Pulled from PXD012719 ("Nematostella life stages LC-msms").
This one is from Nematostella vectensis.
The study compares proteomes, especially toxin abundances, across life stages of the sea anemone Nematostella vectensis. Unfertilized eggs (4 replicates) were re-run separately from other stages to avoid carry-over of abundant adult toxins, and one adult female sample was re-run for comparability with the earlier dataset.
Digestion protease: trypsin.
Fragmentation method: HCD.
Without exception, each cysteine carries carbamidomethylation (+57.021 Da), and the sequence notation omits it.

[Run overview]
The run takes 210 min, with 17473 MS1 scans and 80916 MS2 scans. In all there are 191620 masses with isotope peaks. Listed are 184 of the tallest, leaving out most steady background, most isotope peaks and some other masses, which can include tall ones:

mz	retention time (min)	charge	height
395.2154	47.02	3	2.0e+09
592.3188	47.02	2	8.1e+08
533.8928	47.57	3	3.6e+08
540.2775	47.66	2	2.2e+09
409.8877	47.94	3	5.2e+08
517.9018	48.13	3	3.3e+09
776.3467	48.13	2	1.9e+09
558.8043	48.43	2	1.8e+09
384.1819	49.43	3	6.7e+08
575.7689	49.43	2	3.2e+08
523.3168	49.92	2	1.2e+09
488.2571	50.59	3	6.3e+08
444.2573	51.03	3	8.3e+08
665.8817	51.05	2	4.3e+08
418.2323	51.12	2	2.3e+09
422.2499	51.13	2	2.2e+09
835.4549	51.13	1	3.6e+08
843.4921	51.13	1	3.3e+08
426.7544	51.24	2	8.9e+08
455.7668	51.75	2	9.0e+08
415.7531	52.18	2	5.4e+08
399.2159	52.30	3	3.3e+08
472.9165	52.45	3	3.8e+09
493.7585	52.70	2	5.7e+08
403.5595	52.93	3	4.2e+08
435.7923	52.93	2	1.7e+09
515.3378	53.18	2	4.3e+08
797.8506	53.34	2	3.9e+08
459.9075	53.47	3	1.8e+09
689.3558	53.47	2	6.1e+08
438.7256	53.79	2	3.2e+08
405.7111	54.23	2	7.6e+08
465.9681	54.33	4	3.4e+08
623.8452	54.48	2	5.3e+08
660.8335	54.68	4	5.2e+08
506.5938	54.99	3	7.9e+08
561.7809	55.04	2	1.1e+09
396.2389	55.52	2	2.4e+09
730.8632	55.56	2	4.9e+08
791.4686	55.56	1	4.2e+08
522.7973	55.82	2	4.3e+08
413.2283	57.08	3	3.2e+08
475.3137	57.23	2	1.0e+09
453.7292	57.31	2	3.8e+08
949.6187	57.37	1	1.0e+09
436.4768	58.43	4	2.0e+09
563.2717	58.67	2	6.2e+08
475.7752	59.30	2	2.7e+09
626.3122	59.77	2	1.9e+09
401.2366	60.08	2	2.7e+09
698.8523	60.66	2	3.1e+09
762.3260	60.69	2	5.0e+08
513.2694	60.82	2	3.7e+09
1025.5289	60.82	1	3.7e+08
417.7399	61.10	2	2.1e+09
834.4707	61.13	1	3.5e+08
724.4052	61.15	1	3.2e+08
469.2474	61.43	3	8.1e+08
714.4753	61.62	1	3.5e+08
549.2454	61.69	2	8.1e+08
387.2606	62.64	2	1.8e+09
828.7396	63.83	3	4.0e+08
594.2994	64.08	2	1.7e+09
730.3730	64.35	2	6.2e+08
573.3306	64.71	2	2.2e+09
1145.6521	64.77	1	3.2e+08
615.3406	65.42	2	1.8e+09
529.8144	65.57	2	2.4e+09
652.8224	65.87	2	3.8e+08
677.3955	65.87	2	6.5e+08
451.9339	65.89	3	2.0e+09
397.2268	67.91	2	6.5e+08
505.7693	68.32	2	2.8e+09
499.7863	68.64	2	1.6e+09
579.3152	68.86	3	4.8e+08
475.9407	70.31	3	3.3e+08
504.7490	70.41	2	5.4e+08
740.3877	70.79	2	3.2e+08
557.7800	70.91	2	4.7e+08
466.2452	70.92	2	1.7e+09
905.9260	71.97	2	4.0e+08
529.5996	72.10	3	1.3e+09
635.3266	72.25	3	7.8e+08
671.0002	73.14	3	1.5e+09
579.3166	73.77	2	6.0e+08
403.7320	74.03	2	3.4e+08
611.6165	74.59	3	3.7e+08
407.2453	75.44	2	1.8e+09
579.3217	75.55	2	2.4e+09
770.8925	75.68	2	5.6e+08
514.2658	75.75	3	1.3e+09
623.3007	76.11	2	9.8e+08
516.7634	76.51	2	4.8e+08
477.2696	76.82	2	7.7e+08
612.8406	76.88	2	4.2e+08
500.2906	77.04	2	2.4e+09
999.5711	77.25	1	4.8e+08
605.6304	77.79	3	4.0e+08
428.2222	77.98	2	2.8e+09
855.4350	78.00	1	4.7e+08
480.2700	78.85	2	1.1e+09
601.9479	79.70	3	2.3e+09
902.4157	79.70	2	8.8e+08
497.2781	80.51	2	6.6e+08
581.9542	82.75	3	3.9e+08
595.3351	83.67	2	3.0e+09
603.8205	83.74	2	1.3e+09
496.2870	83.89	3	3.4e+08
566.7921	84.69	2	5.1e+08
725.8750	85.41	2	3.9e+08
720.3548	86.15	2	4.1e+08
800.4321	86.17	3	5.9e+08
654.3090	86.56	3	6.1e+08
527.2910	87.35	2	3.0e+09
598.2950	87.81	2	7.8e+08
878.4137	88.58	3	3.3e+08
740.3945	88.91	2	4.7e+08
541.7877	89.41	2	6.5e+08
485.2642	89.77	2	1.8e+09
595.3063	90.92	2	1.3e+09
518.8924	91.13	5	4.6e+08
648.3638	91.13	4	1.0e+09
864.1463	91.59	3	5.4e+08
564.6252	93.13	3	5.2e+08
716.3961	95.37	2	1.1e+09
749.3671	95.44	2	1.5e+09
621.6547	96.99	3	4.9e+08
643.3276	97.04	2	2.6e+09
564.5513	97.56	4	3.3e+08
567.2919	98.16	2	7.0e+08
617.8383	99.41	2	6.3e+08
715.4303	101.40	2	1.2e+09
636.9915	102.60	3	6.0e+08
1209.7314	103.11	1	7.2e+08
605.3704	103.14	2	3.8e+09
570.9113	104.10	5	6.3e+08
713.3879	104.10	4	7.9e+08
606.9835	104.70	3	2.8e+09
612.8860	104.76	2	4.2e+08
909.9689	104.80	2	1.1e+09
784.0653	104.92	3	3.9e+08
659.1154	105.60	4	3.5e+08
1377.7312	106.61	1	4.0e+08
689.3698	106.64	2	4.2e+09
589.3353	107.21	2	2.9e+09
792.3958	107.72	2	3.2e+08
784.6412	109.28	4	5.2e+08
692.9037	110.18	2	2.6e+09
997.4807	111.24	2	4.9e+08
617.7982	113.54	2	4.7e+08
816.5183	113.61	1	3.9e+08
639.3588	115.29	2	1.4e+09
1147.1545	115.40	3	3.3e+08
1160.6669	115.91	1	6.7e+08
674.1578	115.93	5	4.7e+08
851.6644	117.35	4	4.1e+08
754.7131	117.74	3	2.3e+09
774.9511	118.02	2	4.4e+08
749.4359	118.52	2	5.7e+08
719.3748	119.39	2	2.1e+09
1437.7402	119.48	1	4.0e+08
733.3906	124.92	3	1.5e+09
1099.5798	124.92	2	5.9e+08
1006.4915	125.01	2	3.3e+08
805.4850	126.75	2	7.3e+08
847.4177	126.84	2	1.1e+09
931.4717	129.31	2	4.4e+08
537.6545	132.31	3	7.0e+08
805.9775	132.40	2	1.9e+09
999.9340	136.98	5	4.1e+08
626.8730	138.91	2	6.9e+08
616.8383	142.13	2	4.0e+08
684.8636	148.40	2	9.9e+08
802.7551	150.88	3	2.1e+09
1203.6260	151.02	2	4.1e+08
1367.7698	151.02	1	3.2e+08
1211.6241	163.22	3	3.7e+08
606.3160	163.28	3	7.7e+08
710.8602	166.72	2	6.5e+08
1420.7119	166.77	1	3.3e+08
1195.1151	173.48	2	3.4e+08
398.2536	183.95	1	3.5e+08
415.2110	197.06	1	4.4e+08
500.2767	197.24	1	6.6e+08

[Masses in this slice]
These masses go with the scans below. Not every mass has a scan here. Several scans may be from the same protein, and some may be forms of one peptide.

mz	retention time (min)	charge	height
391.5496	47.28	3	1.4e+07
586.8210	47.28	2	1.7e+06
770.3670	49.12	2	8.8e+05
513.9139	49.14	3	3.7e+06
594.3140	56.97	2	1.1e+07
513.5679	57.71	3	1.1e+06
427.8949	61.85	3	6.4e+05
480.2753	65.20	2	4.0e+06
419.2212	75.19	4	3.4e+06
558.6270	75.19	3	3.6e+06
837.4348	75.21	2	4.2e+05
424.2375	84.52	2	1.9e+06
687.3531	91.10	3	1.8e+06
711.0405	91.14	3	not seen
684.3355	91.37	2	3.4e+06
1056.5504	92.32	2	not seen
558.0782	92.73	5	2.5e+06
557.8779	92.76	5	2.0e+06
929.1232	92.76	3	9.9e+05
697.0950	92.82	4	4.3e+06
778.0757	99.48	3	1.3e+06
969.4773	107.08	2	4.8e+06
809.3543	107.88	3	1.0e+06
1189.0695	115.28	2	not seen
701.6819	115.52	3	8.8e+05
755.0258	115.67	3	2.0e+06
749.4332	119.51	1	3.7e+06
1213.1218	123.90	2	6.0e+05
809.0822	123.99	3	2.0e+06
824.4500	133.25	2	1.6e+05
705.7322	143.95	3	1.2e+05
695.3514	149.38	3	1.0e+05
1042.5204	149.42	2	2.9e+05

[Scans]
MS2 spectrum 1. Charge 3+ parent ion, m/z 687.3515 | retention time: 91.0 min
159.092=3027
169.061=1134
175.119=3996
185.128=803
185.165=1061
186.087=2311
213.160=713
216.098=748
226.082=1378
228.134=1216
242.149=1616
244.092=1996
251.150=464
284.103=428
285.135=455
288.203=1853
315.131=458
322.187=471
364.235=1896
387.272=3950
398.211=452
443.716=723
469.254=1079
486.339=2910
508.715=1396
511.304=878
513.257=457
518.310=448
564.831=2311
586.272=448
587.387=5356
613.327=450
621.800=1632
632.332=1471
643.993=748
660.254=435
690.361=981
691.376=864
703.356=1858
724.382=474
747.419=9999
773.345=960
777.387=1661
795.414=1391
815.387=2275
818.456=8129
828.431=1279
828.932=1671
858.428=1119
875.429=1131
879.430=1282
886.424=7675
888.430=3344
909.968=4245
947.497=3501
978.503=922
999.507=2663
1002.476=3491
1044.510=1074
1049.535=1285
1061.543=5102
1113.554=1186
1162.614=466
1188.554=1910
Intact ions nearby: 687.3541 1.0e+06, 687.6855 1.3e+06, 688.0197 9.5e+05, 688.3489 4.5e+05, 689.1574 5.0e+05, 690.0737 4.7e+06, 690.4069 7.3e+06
Ion assignments:
y1 +R: 175.119
y2 +I: 288.203
y3 +V: 387.272
y4 +V: 486.339
y5 +T: 587.387
y6 +C: 747.419
y7 +A: 818.456
y8 +E: 947.497
y9 +N: 1061.543
y12(2+) +CAL: 703.356
b3 +LIH: 364.235
b4 +F: 511.304
b7 +SGC: 815.387
b8 +A: 886.424
b8(2+): 443.716
b9 +L: 999.507
b10 +N: 1113.554
b11(2+) +E: 621.800
y9-17: 1044.510
a8: 858.428
AL internal: 185.128
VI-28 internal: 185.165
VI internal: 213.160
NE-28 internal: 216.098
NE-18 internal: 226.082
LN internal: 228.134
NE internal: 244.092
IH internal: 251.150
HF internal: 285.135
NEA internal: 315.131
Peptide call: LIHFSGCALNEACTVVIR
Conf.: confident, 99%
Protein: T-complex protein 1 subunit beta (NEMVEDRAFT_v1g191440, A7SMT1)

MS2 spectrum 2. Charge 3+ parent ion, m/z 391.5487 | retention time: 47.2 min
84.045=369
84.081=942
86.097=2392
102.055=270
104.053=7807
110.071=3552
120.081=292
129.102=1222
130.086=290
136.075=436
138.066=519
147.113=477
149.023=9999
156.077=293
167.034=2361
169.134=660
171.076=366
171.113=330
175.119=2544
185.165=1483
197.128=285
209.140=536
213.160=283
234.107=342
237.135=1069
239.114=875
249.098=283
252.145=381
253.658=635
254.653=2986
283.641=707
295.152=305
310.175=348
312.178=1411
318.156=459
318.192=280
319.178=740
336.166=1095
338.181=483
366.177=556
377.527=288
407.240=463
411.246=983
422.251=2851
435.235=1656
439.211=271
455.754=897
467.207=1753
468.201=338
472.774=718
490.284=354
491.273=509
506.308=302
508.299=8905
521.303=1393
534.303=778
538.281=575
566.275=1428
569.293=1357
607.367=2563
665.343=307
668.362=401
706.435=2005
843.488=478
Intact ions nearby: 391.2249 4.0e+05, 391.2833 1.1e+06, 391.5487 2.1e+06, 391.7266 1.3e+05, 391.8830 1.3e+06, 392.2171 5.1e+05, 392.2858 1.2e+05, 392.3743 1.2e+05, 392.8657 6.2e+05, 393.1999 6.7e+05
Ion assignments:
y1 +R: 175.119
y2 +H: 312.178
y3 +V: 411.246
y4 +P: 508.299
y4(2+): 254.653
y5 +V: 607.367
y6 +V: 706.435
y7 +H: 843.488
y7(2+): 422.251
y8(2+) +T: 472.774
y9(2+) +P: 521.303
b4: 467.207
b4(2+): 234.107
b5 +V: 566.275
b5(2+): 283.641
b6 +V: 665.343
y2-17: 295.152
y4-18: 490.284
y4-17: 491.273
a4: 439.211
a5: 538.281
VP-28 internal: 169.134
VP internal: 197.128
HV-28 internal: 209.140
HV internal: 237.135
TH internal: 239.114
PTH-18 internal: 318.156
PTH internal: 336.166
THV internal: 338.181
PTHV internal: 435.235
PTHVV internal: 534.303
Imm-M: 104.053
Imm-H: 110.071
Peptide call: MPTHVVPVHR
Conf.: confident, 99%
Protein: UMOD/GP2/OIT3-like D8C domain-containing protein (NEMVEDRAFT_v1g9081, A7TBK4)

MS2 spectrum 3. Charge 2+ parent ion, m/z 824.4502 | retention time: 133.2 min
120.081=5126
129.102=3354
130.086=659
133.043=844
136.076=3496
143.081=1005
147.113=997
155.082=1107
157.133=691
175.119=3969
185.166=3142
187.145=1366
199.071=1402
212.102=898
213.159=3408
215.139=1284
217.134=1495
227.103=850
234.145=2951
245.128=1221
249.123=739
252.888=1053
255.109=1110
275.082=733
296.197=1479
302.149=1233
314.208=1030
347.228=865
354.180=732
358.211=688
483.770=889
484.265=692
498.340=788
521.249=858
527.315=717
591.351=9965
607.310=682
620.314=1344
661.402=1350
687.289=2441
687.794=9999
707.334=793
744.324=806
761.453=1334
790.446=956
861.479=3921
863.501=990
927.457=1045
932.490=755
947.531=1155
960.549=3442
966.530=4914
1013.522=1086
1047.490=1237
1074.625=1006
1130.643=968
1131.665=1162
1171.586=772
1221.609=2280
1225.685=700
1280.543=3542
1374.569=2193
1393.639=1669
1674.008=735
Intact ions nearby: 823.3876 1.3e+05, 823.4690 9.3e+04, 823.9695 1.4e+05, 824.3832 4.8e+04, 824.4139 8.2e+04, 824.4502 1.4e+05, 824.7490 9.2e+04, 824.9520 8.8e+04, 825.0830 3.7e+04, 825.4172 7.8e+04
Ion assignments:
y1 +K: 147.113
y2 +S: 234.145
y3 +I: 347.228
y5 +PF: 591.351
y7 +GI: 761.453
y8 +W: 947.531
y10 +NC: 1221.609
b2 +VL: 213.159
b3 +T: 314.208
y1-18: 129.102
y1-17: 130.086
b3-18: 296.197
a2: 185.166
IPF internal: 358.211
Imm-F: 120.081
Imm-C(cam): 133.043
Peptide call: VLTLNCWGIPFISK
Conf.: confident, 99%
Protein: sphingomyelin phosphodiesterase (NEMVEDRAFT_v1g239044, A7RL32)

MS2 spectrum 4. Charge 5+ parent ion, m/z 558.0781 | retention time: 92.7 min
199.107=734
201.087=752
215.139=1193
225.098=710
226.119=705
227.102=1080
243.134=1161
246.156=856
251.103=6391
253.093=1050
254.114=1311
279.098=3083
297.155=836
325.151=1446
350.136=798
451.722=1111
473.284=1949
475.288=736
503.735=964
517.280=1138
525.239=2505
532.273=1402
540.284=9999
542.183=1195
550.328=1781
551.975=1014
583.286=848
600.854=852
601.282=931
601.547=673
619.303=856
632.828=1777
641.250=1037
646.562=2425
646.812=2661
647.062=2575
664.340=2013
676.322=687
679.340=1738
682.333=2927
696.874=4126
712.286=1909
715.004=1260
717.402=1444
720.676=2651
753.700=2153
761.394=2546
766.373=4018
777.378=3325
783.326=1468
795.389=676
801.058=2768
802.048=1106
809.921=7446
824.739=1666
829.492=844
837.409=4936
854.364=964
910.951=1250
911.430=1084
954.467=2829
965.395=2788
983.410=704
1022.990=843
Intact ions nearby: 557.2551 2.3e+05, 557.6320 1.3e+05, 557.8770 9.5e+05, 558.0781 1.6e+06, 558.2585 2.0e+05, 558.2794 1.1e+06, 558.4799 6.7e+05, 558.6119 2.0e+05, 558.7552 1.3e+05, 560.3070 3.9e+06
Ion assignments:
y2 +AR: 246.156
y4 +NI: 473.284
y6 +LM: 717.402
y10(2+): 632.828
y11(2+) +K: 696.874
y12(2+) +E: 761.394
y13(2+) +P: 809.921
y13(3+): 540.284
y15(2+) +SD: 910.951
y16(2+) +S: 954.467
y17(2+) +H: 1022.990
y17(3+): 682.333
y18(3+) +D: 720.676
y19(3+) +V: 753.700
y20(3+) +A: 777.378
y21(3+) +A: 801.058
y22(3+) +A: 824.739
PE-28 internal: 199.107
EA internal: 201.087
LE-28 internal: 215.139
HS internal: 225.098
PE internal: 227.102
LE internal: 243.134
DH internal: 253.093
Peptide call: ALEAAAVDHSSDPEKFREDLMNIAR at M+1
Conf.: confident, 99%
Protein: T-complex protein 1 subunit beta (NEMVEDRAFT_v1g191440, A7SMT1)

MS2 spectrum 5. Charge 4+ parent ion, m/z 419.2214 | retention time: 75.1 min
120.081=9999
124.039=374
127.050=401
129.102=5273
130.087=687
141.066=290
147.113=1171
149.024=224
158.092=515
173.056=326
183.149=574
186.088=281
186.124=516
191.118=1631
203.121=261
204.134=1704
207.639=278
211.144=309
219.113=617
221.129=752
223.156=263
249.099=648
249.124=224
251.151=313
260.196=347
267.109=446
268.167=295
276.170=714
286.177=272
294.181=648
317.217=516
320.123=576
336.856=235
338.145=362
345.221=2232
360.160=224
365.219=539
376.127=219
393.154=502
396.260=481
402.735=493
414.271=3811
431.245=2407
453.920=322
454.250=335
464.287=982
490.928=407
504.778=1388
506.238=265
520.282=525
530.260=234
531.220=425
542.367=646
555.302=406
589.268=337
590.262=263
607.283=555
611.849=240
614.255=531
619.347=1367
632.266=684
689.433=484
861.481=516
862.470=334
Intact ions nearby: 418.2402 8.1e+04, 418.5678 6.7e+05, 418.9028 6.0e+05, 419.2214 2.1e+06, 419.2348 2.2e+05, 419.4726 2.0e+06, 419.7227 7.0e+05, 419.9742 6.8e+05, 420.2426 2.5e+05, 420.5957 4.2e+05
Ion assignments:
y1 +K: 147.113
y2 +G: 204.134
y3 +L: 317.217
y4 +P: 414.271
y4(2+): 207.639
y5 +K: 542.367
y6 +F: 689.433
y6(2+): 345.221
y7(2+) +D: 402.735
y8 +G: 861.481
y8(2+): 431.245
y9(2+) +F: 504.778
y9(3+): 336.856
y10(2+) +T: 555.302
y11(2+) +I: 611.849
y12(3+) +H: 453.920
b2 +NA: 186.088
y1-18: 129.102
y1-17: 130.087
y2-18: 186.124
y4-18: 396.260
a2: 158.092
GD internal: 173.056
PL-28 internal: 183.149
PL internal: 211.144
TF-28 internal: 221.129
HI-28 internal: 223.156
EH-18 internal: 249.099
TF internal: 249.124
HI internal: 251.151
EH internal: 267.109
PLG internal: 268.167
FK internal: 276.170
FGD internal: 320.123
AEH internal: 338.145
Imm-F: 120.081
Peptide call: NAEHITFGDFKPLGK
Conf.: confident, 99%
Protein: Glycine N-methyltransferase (NEMVEDRAFT_v1g173936, A7SSQ7)

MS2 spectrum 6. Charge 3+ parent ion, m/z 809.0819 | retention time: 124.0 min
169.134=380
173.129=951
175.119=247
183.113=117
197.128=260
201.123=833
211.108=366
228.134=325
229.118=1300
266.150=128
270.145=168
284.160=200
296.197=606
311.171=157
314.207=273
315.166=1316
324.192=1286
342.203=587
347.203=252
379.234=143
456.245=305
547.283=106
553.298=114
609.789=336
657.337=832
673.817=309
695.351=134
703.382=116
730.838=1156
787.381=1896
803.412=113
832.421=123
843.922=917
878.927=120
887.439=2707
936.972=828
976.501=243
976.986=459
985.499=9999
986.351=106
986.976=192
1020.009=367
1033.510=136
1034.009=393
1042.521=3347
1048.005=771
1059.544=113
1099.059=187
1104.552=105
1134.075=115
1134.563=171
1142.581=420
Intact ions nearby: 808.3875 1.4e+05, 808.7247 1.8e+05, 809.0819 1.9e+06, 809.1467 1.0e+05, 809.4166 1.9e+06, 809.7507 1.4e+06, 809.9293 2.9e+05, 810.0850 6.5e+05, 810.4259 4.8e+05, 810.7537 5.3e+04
Ion assignments:
y1 +R: 175.119
y3 +TA: 347.203
y5 +AE: 547.283
y6 +R: 703.382
y7 +E: 832.421
y11(2+): 609.789
y12(2+) +Q: 673.817
y13(2+) +N: 730.838
y14(2+) +L: 787.381
y15(2+) +I: 843.922
y16(2+) +S: 887.439
y17(2+) +V: 936.972
y18(2+) +P: 985.499
y19(2+) +N: 1042.521
y19(3+): 695.351
y20(2+) +L: 1099.059
y21(2+) +S: 1142.581
b2 +[Acetyl]-VS: 229.118
b3 +L: 342.203
b4 +N: 456.245
b5 +P: 553.298
y16-17(2+): 878.927
y18-18(2+): 976.501
y18-17(2+): 976.986
y19-18(2+): 1033.510
y19-17(2+): 1034.009
y21-17(2+): 1134.075
b2-18: 211.108
b3-18: 324.192
a2: 201.123
a3: 314.207
parent-17(3+): 803.412
PV-28 internal: 169.134
PV internal: 197.128
LN internal: 228.134
PVS-18 internal: 266.150
PVS internal: 284.160
NPV internal: 311.171
SLN internal: 315.166
Peptide call: [Acetyl]-VSLNPVSILNQGAEEERAETAR
Conf.: confident, 99%
Protein: T-complex protein 1 subunit beta (NEMVEDRAFT_v1g191440, A7SMT1)

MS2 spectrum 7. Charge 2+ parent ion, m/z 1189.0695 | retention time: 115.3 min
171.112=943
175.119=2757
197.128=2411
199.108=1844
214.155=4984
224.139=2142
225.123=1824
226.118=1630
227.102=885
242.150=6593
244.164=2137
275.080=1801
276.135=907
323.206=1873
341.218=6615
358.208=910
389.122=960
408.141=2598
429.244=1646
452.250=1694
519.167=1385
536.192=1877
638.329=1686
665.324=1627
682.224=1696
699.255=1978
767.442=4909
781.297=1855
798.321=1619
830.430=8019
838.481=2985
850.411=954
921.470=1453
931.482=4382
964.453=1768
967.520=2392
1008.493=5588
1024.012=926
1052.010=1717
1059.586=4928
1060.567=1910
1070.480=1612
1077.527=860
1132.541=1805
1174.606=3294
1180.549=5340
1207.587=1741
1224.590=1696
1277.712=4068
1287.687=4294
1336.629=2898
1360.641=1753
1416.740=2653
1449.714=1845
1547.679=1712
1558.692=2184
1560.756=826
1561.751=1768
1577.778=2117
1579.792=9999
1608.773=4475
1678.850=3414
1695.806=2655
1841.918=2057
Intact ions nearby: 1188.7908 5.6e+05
Ion assignments:
y1 +R: 175.119
y6: 830.430
y7 +T: 931.482
y8 +K: 1059.586
y9 +D: 1174.606
y10 +L: 1287.687
y11 +E: 1416.740
y12 +Y: 1579.792
y13 +V: 1678.850
y14 +Y: 1841.918
y14(2+): 921.470
y17(2+) +GGF: 1052.010
b2 +NC: 275.080
b4 +GG: 389.122
b5 +F: 536.192
b6 +Y: 699.255
b7 +V: 798.321
b13: 1547.679
b5-17: 519.167
b6-17: 682.224
b7-17: 781.297
parent-17(2+): 1180.549
TP-28 internal: 171.112
PV internal: 197.128
TP internal: 199.108
Peptide call: NCGGFYVYELDKTPVCWLR
Conf.: fairly confident, 90%
Protein: UMOD/GP2/OIT3-like D8C domain-containing protein (NEMVEDRAFT_v1g9081, A7TBK4)

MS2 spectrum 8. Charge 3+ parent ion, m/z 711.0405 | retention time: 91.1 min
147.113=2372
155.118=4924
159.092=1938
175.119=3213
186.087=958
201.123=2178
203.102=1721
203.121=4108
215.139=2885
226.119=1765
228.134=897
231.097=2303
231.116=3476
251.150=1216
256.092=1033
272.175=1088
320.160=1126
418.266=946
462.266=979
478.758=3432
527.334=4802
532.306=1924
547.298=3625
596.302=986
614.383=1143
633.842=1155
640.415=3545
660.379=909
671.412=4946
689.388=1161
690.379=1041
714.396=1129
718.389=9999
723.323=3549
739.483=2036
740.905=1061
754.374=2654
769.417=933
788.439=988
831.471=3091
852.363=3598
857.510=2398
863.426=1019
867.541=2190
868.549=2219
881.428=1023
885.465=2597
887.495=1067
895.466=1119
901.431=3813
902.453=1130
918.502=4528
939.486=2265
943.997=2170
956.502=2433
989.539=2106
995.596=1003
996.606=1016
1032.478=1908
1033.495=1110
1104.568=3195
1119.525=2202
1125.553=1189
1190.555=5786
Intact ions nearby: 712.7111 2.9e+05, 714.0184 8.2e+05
Ion assignments:
y1 +K: 147.113
y4 +SAL: 418.266
y5 +N: 532.306
y6 +W: 718.389
y7 +L: 831.471
y8 +S: 918.502
y9 +A: 989.539
y10 +D: 1104.568
b6: 714.396
b8 +GN: 885.465
b9 +A: 956.502
b9(2+): 478.758
y4-17(2+): 201.123
Imm-W: 159.092
Peptide call: KLTEIEGNAADASLWNSALK
Conf.: confident, 99%
Protein: Sugar phosphate phosphatase (NEMVEDRAFT_v1g163606, A7RWT7)

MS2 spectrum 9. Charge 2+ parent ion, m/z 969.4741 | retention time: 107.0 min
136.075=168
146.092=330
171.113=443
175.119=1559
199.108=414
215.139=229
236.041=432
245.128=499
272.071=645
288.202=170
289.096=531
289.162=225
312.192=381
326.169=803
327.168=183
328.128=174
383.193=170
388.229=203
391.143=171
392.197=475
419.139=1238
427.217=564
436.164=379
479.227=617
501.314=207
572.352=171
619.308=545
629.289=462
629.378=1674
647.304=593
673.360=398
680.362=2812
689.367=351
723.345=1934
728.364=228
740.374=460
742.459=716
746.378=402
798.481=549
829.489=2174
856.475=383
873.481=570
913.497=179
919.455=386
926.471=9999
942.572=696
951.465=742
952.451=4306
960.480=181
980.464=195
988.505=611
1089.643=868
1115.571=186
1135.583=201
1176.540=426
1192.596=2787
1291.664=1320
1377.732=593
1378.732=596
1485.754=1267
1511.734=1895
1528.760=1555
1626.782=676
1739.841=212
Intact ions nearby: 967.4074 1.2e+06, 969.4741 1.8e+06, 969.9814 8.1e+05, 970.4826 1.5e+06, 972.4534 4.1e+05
Ion assignments:
y1 +R: 175.119
y2 +I: 288.202
y5 +QEQ: 673.360
y7 +TV: 873.481
y8 +D: 988.505
y9 +F: 1135.583
y10 +G: 1192.596
y11 +V: 1291.664
y13 +GY: 1511.734
y14 +D: 1626.782
y15 +L: 1739.841
b2 +TP: 199.108
b3 +L: 312.192
b4 +D: 427.217
b6 +GY: 647.304
b7 +V: 746.378
b6-18: 629.289
b7-18: 728.364
a2: 171.113
a6: 619.308
parent-18(2+): 960.480
PLD internal: 326.169
PLDG internal: 383.193
Imm-Y: 136.075
Peptide call: TPLDGYVGFDTVQEQIR
Conf.: fairly confident, 90%
Protein: EF-hand domain-containing protein (NEMVEDRAFT_v1g224223, A7T9M9)

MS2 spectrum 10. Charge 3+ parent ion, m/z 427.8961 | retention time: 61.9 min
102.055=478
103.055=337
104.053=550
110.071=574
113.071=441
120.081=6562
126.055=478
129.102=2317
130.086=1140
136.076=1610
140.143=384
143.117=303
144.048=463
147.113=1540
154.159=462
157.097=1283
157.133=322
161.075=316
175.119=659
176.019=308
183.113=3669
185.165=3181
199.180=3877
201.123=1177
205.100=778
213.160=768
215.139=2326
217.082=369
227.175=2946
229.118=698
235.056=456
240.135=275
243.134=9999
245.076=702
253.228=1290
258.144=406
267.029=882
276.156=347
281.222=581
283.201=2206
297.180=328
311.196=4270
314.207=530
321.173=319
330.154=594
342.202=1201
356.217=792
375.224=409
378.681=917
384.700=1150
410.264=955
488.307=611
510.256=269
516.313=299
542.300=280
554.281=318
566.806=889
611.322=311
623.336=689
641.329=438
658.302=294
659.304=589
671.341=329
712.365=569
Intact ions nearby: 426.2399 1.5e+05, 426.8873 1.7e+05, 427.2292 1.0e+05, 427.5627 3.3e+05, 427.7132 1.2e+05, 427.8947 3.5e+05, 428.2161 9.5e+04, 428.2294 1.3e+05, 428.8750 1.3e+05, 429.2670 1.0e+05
Ion assignments:
y1 +K: 147.113
y5: 641.329
y6 +A: 712.365
b2 +VL: 213.160
y1-18: 129.102
y1-17: 130.086
b6-18: 623.336
a2: 185.165
Imm-E: 102.055
Imm-H: 110.071
Peptide call: VLDEIADHEIK
Conf.: fairly confident, 90%
Protein: Septin (NEMVEDRAFT_v1g239234, A7RLX3)

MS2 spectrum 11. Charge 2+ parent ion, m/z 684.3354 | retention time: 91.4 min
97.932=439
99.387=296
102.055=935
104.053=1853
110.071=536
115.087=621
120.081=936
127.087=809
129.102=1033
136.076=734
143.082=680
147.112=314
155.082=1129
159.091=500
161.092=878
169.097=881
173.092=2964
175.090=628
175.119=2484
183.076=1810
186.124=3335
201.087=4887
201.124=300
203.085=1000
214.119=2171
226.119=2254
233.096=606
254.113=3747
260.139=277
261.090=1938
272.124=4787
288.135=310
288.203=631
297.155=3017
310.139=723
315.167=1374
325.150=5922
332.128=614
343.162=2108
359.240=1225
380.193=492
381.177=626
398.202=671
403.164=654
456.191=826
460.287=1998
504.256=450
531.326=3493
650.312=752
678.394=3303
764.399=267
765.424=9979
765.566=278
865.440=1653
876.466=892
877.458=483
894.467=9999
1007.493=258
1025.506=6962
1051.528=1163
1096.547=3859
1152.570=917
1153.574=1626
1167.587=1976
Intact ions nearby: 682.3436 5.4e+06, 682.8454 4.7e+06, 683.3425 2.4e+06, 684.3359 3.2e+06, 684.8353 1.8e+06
Ion assignments:
y1 +R: 175.119
y2 +L: 288.203
y3 +A: 359.240
y4 +T: 460.287
y5 +A: 531.326
y6 +F: 678.394
y7 +S: 765.424
y8 +E: 894.467
y9 +M: 1025.506
y10 +A: 1096.547
y11 +A: 1167.587
b2 +EA: 201.087
b3 +A: 272.124
b4 +A: 343.162
y9-18: 1007.493
y9-18(2+): 504.256
b2-18: 183.076
b3-18: 254.113
b4-18: 325.150
b5-18: 456.191
a1: 102.055
a2: 173.092
a4: 315.167
AA-28 internal: 115.087
AA internal: 143.082
AM-28 internal: 175.090
AM internal: 203.085
AAA internal: 214.119
ME-28 internal: 233.096
ME internal: 261.090
AME internal: 332.128
AAME internal: 403.164
Imm-M: 104.053
Imm-F: 120.081
Peptide call: EAAAMESFATALR
Conf.: confident, 99%
Protein: T-complex protein 1 subunit beta (NEMVEDRAFT_v1g191440, A7SMT1)

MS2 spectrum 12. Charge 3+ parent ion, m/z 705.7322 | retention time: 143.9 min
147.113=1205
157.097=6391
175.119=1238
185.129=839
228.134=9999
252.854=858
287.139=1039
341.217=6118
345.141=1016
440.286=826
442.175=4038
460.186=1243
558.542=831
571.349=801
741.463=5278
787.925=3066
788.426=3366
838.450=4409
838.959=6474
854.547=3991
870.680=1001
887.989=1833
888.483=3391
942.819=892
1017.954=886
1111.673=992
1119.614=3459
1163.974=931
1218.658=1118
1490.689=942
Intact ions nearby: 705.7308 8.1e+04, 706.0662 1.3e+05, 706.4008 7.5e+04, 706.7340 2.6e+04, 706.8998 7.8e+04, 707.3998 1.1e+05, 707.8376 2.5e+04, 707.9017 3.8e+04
Ion assignments:
y1 +K: 147.113
y5: 571.349
y10: 1119.614
y15(2+): 787.925
y16(2+) +T: 838.450
y17(2+) +V: 887.989
b1 +[Carbamyl]-L: 157.097
b2 +A: 228.134
b3 +L: 341.217
b4 +V: 440.286
AL internal: 185.129
TGGE internal: 345.141
y15(2+) iso1: 788.426
y16(2+) iso1: 838.959
y17(2+) iso1: 888.483
Peptide call: [Carbamyl]-LALVTGGEIVSTFGRPDLVK
Conf.: tentative, 40%
Protein: T-complex protein 1 subunit beta (NEMVEDRAFT_v1g191440, A7SMT1), if the peptide is right

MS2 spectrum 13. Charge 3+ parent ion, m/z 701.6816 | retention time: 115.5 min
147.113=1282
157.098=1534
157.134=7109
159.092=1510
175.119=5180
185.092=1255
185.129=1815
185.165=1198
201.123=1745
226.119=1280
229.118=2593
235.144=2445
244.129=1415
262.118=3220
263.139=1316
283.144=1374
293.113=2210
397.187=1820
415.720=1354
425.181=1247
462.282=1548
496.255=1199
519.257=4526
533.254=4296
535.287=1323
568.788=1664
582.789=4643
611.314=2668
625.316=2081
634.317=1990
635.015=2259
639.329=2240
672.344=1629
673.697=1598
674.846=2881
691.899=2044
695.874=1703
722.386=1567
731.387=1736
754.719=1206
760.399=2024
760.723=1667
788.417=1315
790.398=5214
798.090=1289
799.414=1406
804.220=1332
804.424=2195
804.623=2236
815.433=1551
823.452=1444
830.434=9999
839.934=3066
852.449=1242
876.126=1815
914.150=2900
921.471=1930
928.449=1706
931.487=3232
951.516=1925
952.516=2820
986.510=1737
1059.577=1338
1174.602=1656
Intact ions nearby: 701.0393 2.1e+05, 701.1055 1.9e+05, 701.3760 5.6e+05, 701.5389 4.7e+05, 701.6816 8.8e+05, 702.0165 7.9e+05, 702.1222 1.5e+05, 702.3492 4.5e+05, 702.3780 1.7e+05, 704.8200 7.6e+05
Relative to scan 7, the neutral mass is about 274.10 Da lighter. Shared peaks include that scan's y1, y6, y7, y8, y9 and y14(2+).
Ion assignments:
y1 +R: 175.119
y4 +CWL: 634.317
y6 +PV: 830.434
y6(2+): 415.720
y7 +T: 931.487
y8 +K: 1059.577
y9 +D: 1174.602
y12(2+) +YEL: 790.398
y13(2+) +V: 839.934
y14(2+) +Y: 921.471
b3 +GGF: 262.118
b4 +Y: 425.181
a4: 397.187
Imm-W: 159.092
Peptide call: GGFYVYELDKTPVCWLR
Conf.: confident, 99%
Protein: UMOD/GP2/OIT3-like D8C domain-containing protein (NEMVEDRAFT_v1g9081, A7TBK4)

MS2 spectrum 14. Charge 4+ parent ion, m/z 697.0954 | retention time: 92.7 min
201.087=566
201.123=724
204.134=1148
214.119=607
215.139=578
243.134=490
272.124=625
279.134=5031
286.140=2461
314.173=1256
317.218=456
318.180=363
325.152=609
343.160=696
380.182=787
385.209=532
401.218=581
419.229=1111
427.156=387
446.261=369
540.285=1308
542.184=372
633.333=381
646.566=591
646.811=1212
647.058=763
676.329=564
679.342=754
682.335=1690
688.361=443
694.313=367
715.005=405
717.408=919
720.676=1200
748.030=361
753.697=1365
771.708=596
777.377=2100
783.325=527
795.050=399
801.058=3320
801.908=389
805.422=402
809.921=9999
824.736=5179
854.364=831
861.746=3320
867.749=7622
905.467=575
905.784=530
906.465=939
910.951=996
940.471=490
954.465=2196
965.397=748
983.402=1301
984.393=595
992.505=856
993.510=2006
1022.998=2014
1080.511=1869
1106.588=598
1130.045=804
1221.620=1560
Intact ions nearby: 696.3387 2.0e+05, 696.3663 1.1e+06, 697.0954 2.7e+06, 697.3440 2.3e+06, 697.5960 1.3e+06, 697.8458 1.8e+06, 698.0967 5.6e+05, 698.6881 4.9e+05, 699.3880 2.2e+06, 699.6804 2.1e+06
Ion assignments:
y6: 717.408
y13(2+): 809.921
y13(3+): 540.285
y15(2+) +SD: 910.951
y16(2+) +S: 954.465
y17(2+) +H: 1022.998
y17(3+): 682.335
y18(2+) +D: 1080.511
y18(3+): 720.676
y19(2+) +V: 1130.045
y19(3+): 753.697
y20(3+) +A: 777.377
y21(3+) +A: 801.058
y22(3+) +A: 824.736
y23(3+) +E: 867.749
b3 +ALE: 314.173
b4 +A: 385.209
y11-17(2+): 688.361
EA internal: 201.087
AAA internal: 214.119
LE-28 internal: 215.139
LE internal: 243.134
EAA internal: 272.124
AVD internal: 286.140
EAAA internal: 343.160
DHSS internal: 427.156
Peptide call: ALEAAAVDHSSDPEKFREDLMNIAR
Conf.: confident, 99%
Protein: T-complex protein 1 subunit beta (NEMVEDRAFT_v1g191440, A7SMT1)

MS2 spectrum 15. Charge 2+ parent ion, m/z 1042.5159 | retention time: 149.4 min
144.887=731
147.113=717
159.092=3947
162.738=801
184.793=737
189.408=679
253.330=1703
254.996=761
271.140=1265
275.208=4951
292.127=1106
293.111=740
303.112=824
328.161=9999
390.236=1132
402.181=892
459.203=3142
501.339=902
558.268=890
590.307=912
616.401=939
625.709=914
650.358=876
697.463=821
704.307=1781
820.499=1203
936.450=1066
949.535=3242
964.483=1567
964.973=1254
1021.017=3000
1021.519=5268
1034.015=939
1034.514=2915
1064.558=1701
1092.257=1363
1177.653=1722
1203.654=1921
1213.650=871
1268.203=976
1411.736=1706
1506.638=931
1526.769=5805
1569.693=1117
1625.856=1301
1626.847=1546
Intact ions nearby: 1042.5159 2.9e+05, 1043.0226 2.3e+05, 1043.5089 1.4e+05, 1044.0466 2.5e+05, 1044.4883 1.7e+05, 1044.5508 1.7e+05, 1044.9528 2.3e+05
Ion assignments:
y1 +K: 147.113
y2 +K: 275.208
y3 +D: 390.236
y5 +LL: 616.401
y7 +GF: 820.499
y8 +E: 949.535
y9 +D: 1064.558
y10 +L: 1177.653
y12 +SF: 1411.736
y13 +D: 1526.769
y14 +V: 1625.856
y18(2+): 964.483
b3 +[Carbamyl]-LGG: 271.140
b4 +G: 328.161
b5 +M: 459.203
b6 +V: 558.268
parent-17(2+): 1034.015
GGGM internal: 303.112
y14 iso1: 1626.847
Peptide call: [Carbamyl]-LGGGMVDSFLDEGFLLDKK
Conf.: fairly confident, 90%
Protein: T-complex protein 1 subunit beta (NEMVEDRAFT_v1g191440, A7SMT1)

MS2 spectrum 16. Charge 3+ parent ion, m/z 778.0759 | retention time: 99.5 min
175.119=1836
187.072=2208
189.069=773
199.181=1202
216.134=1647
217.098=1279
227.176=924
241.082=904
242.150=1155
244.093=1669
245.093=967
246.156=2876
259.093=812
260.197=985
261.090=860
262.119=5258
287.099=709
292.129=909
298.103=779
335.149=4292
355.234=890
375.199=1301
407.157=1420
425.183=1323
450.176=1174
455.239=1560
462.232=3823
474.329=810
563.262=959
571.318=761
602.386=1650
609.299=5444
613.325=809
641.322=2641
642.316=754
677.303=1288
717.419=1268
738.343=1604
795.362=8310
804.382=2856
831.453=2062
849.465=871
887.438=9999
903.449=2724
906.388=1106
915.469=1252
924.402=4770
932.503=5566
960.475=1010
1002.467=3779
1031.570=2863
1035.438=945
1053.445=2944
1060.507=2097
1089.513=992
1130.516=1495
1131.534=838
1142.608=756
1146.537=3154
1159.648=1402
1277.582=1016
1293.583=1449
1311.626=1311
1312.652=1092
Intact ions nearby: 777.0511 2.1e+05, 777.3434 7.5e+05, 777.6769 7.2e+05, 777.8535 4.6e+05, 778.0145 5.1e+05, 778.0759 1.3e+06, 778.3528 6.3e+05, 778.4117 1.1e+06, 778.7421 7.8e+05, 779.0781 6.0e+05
Ion assignments:
y2 +LK: 260.197
y4 +TI: 474.329
y6 +GA: 602.386
y7 +D: 717.419
y8 +N: 831.453
y9 +T: 932.503
y10 +V: 1031.570
b2 +IL: 227.176
b3 +Q: 355.234
b10: 1060.507
y9-17: 915.469
y11-17: 1142.608
b5-18: 571.318
a2: 199.181
Peptide call: ILQSFGQNGDIQVTNDGATILK
Conf.: confident, 99%
Protein: T-complex protein 1 subunit beta (NEMVEDRAFT_v1g191440, A7SMT1) (or a close relative)

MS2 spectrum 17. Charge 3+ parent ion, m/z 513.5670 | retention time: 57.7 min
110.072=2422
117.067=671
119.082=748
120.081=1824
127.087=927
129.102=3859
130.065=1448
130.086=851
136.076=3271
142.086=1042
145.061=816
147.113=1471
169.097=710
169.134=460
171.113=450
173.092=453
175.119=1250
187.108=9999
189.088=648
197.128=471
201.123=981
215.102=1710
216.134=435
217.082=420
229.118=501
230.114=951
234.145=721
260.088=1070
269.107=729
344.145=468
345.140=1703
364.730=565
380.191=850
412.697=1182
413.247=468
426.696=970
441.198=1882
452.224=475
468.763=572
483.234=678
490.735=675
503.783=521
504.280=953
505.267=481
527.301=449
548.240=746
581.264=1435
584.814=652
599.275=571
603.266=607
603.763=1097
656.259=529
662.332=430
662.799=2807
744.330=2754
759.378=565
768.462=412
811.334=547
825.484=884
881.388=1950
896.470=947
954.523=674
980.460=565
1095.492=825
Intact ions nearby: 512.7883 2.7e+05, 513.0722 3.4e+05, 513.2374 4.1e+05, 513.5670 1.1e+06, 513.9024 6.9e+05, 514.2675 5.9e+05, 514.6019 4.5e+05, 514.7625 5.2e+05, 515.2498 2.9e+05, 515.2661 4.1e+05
Ion assignments:
y1 +R: 175.119
y3 +NY: 452.224
y4 +E: 581.264
y5 +Y: 744.330
y6 +H: 881.388
y6(2+): 441.198
y7 +V: 980.460
y7(2+): 490.735
y8 +D: 1095.492
y8(2+): 548.240
y10(2+) +TQ: 662.799
b2 +DV: 215.102
y9-18(2+): 603.266
y9-17(2+): 603.763
a2: 187.108
VT internal: 201.123
TQ internal: 230.114
TQD internal: 345.140
Imm-H: 110.072
Imm-Y: 136.076
Peptide call: DVTQDVHYENYR
Conf.: confident, 99%
Protein: Septin (NEMVEDRAFT_v1g239234, A7RLX3)

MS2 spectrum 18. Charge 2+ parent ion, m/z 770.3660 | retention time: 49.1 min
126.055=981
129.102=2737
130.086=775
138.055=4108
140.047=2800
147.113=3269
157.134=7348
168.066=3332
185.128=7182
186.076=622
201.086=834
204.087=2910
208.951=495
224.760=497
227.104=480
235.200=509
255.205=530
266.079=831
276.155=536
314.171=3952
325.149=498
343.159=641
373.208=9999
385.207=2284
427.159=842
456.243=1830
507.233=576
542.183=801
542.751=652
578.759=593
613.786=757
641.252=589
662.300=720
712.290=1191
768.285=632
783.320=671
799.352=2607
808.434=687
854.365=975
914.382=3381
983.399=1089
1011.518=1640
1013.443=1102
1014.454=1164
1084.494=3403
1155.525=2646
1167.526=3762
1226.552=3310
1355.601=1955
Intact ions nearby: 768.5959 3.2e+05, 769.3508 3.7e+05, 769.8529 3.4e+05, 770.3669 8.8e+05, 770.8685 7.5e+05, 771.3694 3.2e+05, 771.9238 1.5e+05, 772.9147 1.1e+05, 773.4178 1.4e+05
Against scan 14, the neutral mass is about 1245.64 Da lighter. Shared peaks include that scan's b3 and b4. Shifted by that mass, divided by the ion's charge: that scan's y19(2+) to 507.233 (y9(2+) here).
Ion assignments:
y1 +K: 147.113
y2 +E: 276.155
y3 +P: 373.208
y6 +SSD: 662.300
y7 +H: 799.352
y8 +D: 914.382
y9 +V: 1013.443
y9(2+): 507.233
y10 +A: 1084.494
y10(2+): 542.751
y11 +A: 1155.525
y12 +A: 1226.552
y12(2+): 613.786
y13 +E: 1355.601
b2 +AL: 185.128
b3 +E: 314.171
b4 +A: 385.207
b5 +A: 456.243
b12: 1167.526
y1-18: 129.102
y1-17: 130.086
a2: 157.134
EA internal: 201.086
PE internal: 227.104
EAAA internal: 343.159
DHSS internal: 427.159
y9 iso1: 1014.454
Peptide call: ALEAAAVDHSSDPEK
Conf.: confident, 99%
Protein: T-complex protein 1 subunit beta (NEMVEDRAFT_v1g191440, A7SMT1)

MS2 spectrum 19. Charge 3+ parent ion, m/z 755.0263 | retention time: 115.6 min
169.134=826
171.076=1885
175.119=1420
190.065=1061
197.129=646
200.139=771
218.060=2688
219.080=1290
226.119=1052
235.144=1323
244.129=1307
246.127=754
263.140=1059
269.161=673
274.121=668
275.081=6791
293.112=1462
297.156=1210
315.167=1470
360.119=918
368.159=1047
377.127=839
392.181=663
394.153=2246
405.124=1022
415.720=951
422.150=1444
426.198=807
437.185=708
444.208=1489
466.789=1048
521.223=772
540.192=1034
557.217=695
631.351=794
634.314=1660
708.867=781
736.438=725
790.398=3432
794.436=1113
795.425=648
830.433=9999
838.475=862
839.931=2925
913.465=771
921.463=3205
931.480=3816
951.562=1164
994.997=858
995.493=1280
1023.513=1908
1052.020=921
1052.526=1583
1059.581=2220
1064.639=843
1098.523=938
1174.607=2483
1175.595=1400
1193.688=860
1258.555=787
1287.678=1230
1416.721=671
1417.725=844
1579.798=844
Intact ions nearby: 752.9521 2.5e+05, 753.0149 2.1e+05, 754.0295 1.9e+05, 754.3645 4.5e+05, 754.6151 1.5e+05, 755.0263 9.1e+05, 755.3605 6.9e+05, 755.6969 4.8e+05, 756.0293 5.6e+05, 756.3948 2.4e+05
Relative to scan 7, this peptide measures about 114.07 Da lighter. The peaks in common include scan 7's y7, y8, y9, y10, y11, y12, y14(2+) and y17(2+).
Ion assignments:
y1 +R: 175.119
y4 +CWL: 634.314
y6 +PV: 830.433
y6(2+): 415.720
y7 +T: 931.480
y8 +K: 1059.581
y9 +D: 1174.607
y10 +L: 1287.678
y11 +E: 1416.721
y11(2+): 708.867
y12 +Y: 1579.798
y12(2+): 790.398
y13(2+) +V: 839.931
y14(2+) +Y: 921.463
y15(2+) +F: 994.997
y16(2+) +G: 1023.513
y17(2+) +G: 1052.020
b2 +CG: 218.060
b3 +G: 275.081
b4 +F: 422.150
y7-18: 913.465
a2: 190.065
a4: 394.153
PV-28 internal: 169.134
PV internal: 197.129
YV-28 internal: 235.144
DK internal: 244.129
YV internal: 263.140
YE internal: 293.112
GFY internal: 368.159
VYE internal: 392.181
YELD internal: 521.223
y15(2+) iso1: 995.493
y17(2+) iso1: 1052.526
y11 iso1: 1417.725
Peptide call: CGGFYVYELDKTPVCWLR
Conf.: confident, 99%
Protein: UMOD/GP2/OIT3-like D8C domain-containing protein (NEMVEDRAFT_v1g9081, A7TBK4)

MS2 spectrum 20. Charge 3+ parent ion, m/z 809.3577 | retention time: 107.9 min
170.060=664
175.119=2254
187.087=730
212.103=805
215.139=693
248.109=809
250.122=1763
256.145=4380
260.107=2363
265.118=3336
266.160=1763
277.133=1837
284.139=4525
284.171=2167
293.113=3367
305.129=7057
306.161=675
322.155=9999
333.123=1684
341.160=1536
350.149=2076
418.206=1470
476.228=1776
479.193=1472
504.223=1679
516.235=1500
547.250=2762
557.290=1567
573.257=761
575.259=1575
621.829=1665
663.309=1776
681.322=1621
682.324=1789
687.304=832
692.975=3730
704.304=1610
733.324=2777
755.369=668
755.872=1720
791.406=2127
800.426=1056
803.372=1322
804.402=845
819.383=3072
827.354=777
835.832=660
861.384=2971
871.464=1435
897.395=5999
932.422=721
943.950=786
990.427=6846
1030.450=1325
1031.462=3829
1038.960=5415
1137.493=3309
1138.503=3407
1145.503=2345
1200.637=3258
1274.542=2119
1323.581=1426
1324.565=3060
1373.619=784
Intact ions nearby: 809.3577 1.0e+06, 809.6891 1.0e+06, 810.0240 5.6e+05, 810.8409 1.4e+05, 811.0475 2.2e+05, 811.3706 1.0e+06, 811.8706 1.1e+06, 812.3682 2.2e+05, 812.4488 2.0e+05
Ion assignments:
y5: 682.324
y6 +H: 819.383
y8 +PD: 1031.462
y8(2+): 516.235
y9 +N: 1145.503
y9(2+): 573.257
y10 +E: 1274.542
y11 +V: 1373.619
y15(2+): 897.395
y16(2+) +W: 990.427
y17(2+) +P: 1038.960
y17(3+): 692.975
b2 +WY: 350.149
y17-17(2+): 1030.450
a2: 322.155
PWG internal: 341.160
YPWG internal: 504.223
PWGYA internal: 575.259
PWGYAE internal: 704.304
Peptide call: WYPWGYAEVENPDHCDFIK
Conf.: confident, 99%
Protein: Septin (NEMVEDRAFT_v1g239234, A7RLX3)
Probable co-eluting peptide: YEWFEQWENER (2+, m/z 808.34): y1 175.119, b2 293.113, y3 418.206, b3 479.193, y4 547.250, y5 733.324, y6 861.384, y8 1137.493, y9 1323.581

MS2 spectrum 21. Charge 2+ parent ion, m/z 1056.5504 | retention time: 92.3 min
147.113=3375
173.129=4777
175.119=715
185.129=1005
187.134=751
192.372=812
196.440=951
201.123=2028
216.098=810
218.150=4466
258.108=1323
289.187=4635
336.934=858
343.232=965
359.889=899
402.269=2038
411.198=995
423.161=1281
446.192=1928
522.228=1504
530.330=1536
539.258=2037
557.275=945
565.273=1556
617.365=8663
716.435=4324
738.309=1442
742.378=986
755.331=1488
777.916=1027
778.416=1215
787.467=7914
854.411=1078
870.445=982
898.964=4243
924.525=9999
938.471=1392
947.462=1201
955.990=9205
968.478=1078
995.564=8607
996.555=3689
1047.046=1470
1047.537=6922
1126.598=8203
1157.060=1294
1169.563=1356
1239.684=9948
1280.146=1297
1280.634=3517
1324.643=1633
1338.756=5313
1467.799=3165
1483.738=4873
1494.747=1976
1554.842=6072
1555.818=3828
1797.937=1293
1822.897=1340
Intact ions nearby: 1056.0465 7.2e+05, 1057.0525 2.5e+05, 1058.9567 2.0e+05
Ion assignments:
y1 +K: 147.113
y2 +A: 218.150
y3 +A: 289.187
y4 +L: 402.269
y5 +Q: 530.330
y6 +S: 617.365
y7 +V: 716.435
y8 +A: 787.467
y9 +H: 924.525
y10 +A: 995.564
y11 +M: 1126.598
y12 +L: 1239.684
y13 +V: 1338.756
y14 +E: 1467.799
y15 +S: 1554.842
y15(2+): 777.916
y18(2+) +GGA: 870.445
y19(2+) +G: 898.964
y20(2+) +N: 955.990
b2 +TV: 201.123
b7: 557.275
b14: 1324.643
b16 +AV: 1494.747
b19 +SQL: 1822.897
b20(2+) +A: 947.462
b5-18: 411.198
b7-18: 539.258
b9-18: 755.331
b10-18: 854.411
b11-17: 968.478
b13-18: 1169.563
b20-18(2+): 938.471
a2: 173.129
parent-18(2+): 1047.046
parent-17(2+): 1047.537
LA internal: 185.129
SQ internal: 216.098
y15(2+) iso1: 778.416
Peptide call: TVNGGGASEVLMAHAVSQLAAK at M+1
Conf.: confident, 99%
Protein: T-complex protein 1 subunit beta (NEMVEDRAFT_v1g191440, A7SMT1)

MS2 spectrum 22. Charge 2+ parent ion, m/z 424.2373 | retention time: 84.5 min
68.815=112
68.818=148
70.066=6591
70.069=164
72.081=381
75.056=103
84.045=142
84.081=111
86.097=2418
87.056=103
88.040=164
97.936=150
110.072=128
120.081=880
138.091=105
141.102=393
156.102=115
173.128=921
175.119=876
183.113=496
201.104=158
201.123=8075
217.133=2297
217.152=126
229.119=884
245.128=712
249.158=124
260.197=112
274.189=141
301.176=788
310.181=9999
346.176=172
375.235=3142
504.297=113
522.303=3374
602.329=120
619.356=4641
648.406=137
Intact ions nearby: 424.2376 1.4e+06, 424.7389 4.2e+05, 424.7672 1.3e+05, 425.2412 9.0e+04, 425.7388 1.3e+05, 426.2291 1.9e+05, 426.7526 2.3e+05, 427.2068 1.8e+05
Ion assignments:
y1 +R: 175.119
y2 +V: 274.189
y3 +T: 375.235
y4 +F: 522.303
y5 +P: 619.356
y5(2+): 310.181
b2 +DL: 229.119
y4-18: 504.297
y5-17: 602.329
y5-18(2+): 301.176
a1: 88.040
a2: 201.123
PF-28 internal: 217.133
PF internal: 245.128
PFT internal: 346.176
Imm-P: 70.066
Imm-V: 72.081
Imm-L/I: 86.097
Imm-F: 120.081
Peptide call: DLPFTVR
Conf.: confident, 99%
Protein: tRNA-binding domain-containing protein (NEMVEDRAFT_v1g87276, A7RN11)

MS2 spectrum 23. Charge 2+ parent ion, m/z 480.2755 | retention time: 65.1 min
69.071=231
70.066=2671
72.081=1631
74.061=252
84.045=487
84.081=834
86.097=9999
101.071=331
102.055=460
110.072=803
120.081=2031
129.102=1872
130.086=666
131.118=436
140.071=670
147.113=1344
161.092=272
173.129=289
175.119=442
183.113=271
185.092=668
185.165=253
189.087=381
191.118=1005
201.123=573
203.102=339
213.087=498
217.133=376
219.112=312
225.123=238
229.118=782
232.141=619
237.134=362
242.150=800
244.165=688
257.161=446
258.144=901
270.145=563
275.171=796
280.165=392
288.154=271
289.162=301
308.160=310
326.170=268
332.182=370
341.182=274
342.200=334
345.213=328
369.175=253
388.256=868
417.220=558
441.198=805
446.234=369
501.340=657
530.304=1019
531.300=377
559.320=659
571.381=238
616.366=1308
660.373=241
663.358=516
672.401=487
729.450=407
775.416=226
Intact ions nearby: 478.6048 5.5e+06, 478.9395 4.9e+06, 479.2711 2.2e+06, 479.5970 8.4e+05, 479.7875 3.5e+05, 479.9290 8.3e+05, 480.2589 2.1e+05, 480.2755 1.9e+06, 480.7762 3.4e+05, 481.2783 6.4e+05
Ion assignments:
y1 +K: 147.113
y2 +Q: 275.171
y3 +I: 388.256
y4 +I: 501.340
y5 +D: 616.366
y6 +L: 729.450
y1-18: 129.102
y1-17: 130.086
y2-18: 257.161
y2-17: 258.144
b2-18: 213.087
b3-18: 326.170
b4-18: 441.198
a1: 102.055
a2: 203.102
LDI internal: 342.200
Imm-T: 74.061
Imm-E-18: 84.045
Imm-K-17: 84.081
Imm-L/I: 86.097
Imm-Q: 101.071
Peptide call: ETLDIIQK
Conf.: fairly confident, 90%
Probable co-eluting peptide: TSVLLVDGR (2+, m/z 480.28): y1 175.119, b2 189.087, y2 232.141, b3 288.154, y4 446.234, y5 559.320, y6 672.401

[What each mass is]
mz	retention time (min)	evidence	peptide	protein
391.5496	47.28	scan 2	MPTHVVPVHR	UMOD/GP2/OIT3-like D8C domain-containing protein (A7TBK4)
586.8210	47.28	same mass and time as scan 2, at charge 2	MPTHVVPVHR	UMOD/GP2/OIT3-like D8C domain-containing protein (A7TBK4)
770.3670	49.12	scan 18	ALEAAAVDHSSDPEK	T-complex protein 1 subunit beta (A7SMT1)
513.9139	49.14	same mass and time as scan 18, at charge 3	ALEAAAVDHSSDPEK	T-complex protein 1 subunit beta (A7SMT1)
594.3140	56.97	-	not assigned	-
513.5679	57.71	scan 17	DVTQDVHYENYR	Septin (A7RLX3)
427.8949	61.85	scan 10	VLDEIADHEIK	Septin (A7RLX3)
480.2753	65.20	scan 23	ETLDIIQK	-
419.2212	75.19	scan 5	NAEHITFGDFKPLGK	Glycine N-methyltransferase (A7SSQ7)
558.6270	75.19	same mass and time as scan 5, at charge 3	NAEHITFGDFKPLGK	Glycine N-methyltransferase (A7SSQ7)
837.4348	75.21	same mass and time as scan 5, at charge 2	NAEHITFGDFKPLGK	Glycine N-methyltransferase (A7SSQ7)
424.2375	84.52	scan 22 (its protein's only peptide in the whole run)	DLPFTVR	tRNA-binding domain-containing protein (A7RN11) (rests on one peptide)
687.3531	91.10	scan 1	LIHFSGCALNEACTVVIR	T-complex protein 1 subunit beta (A7SMT1)
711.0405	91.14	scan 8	KLTEIEGNAADASLWNSALK	Sugar phosphate phosphatase (A7RWT7)
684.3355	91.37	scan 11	EAAAMESFATALR	T-complex protein 1 subunit beta (A7SMT1)
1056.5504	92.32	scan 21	TVNGGGASEVLMAHAVSQLAAK at M+1	T-complex protein 1 subunit beta (A7SMT1)
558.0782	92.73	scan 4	ALEAAAVDHSSDPEKFREDLMNIAR at M+1	T-complex protein 1 subunit beta (A7SMT1)
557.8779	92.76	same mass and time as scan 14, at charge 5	ALEAAAVDHSSDPEKFREDLMNIAR	T-complex protein 1 subunit beta (A7SMT1)
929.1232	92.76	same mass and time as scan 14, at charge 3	ALEAAAVDHSSDPEKFREDLMNIAR	T-complex protein 1 subunit beta (A7SMT1)
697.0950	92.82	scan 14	ALEAAAVDHSSDPEKFREDLMNIAR	T-complex protein 1 subunit beta (A7SMT1)
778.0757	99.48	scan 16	ILQSFGQNGDIQVTNDGATILK	T-complex protein 1 subunit beta (A7SMT1) (or a close relative)
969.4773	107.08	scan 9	TPLDGYVGFDTVQEQIR	EF-hand domain-containing protein (A7T9M9)
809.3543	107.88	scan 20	WYPWGYAEVENPDHCDFIK	Septin (A7RLX3)
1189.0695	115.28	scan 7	NCGGFYVYELDKTPVCWLR	UMOD/GP2/OIT3-like D8C domain-containing protein (A7TBK4)
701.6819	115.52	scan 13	GGFYVYELDKTPVCWLR	UMOD/GP2/OIT3-like D8C domain-containing protein (A7TBK4)
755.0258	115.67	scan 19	CGGFYVYELDKTPVCWLR	UMOD/GP2/OIT3-like D8C domain-containing protein (A7TBK4)
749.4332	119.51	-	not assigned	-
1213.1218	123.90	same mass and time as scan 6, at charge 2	[Acetyl]-VSLNPVSILNQGAEEERAETAR	T-complex protein 1 subunit beta (A7SMT1)
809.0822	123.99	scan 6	[Acetyl]-VSLNPVSILNQGAEEERAETAR	T-complex protein 1 subunit beta (A7SMT1)
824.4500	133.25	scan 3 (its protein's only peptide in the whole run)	VLTLNCWGIPFISK	sphingomyelin phosphodiesterase (A7RL32) (rests on one peptide)
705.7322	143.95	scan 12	[Carbamyl]-LALVTGGEIVSTFGRPDLVK (only a guess)	T-complex protein 1 subunit beta (A7SMT1), if the peptide is right
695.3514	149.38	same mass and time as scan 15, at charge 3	[Carbamyl]-LGGGMVDSFLDEGFLLDKK	T-complex protein 1 subunit beta (A7SMT1)
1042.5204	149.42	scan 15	[Carbamyl]-LGGGMVDSFLDEGFLLDKK	T-complex protein 1 subunit beta (A7SMT1)

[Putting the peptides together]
- Scans 1, 4, 6, 11, 14, 15, 16, 18 and 21: 8 peptides of T-complex protein 1 subunit beta (NEMVEDRAFT_v1g191440, A7SMT1). These scans cover residues 2-23, 49-70, 138-162, 203-221, 357-374, 404-425 and 430-442 of its 532 residues. 1 of the peptides could also come from a close relative. Scan 12 may belong here too.
- Scans 2, 7, 13 and 19: 4 peptides of UMOD/GP2/OIT3-like D8C domain-containing protein (NEMVEDRAFT_v1g9081, A7TBK4). These scans cover residues 1-10 and 54-72 of its 74 residues.
- Scans 10, 17 and 20: 3 peptides of Septin (NEMVEDRAFT_v1g239234, A7RLX3). These scans cover residues 199-209, 257-275 and 290-301 of its 367 residues.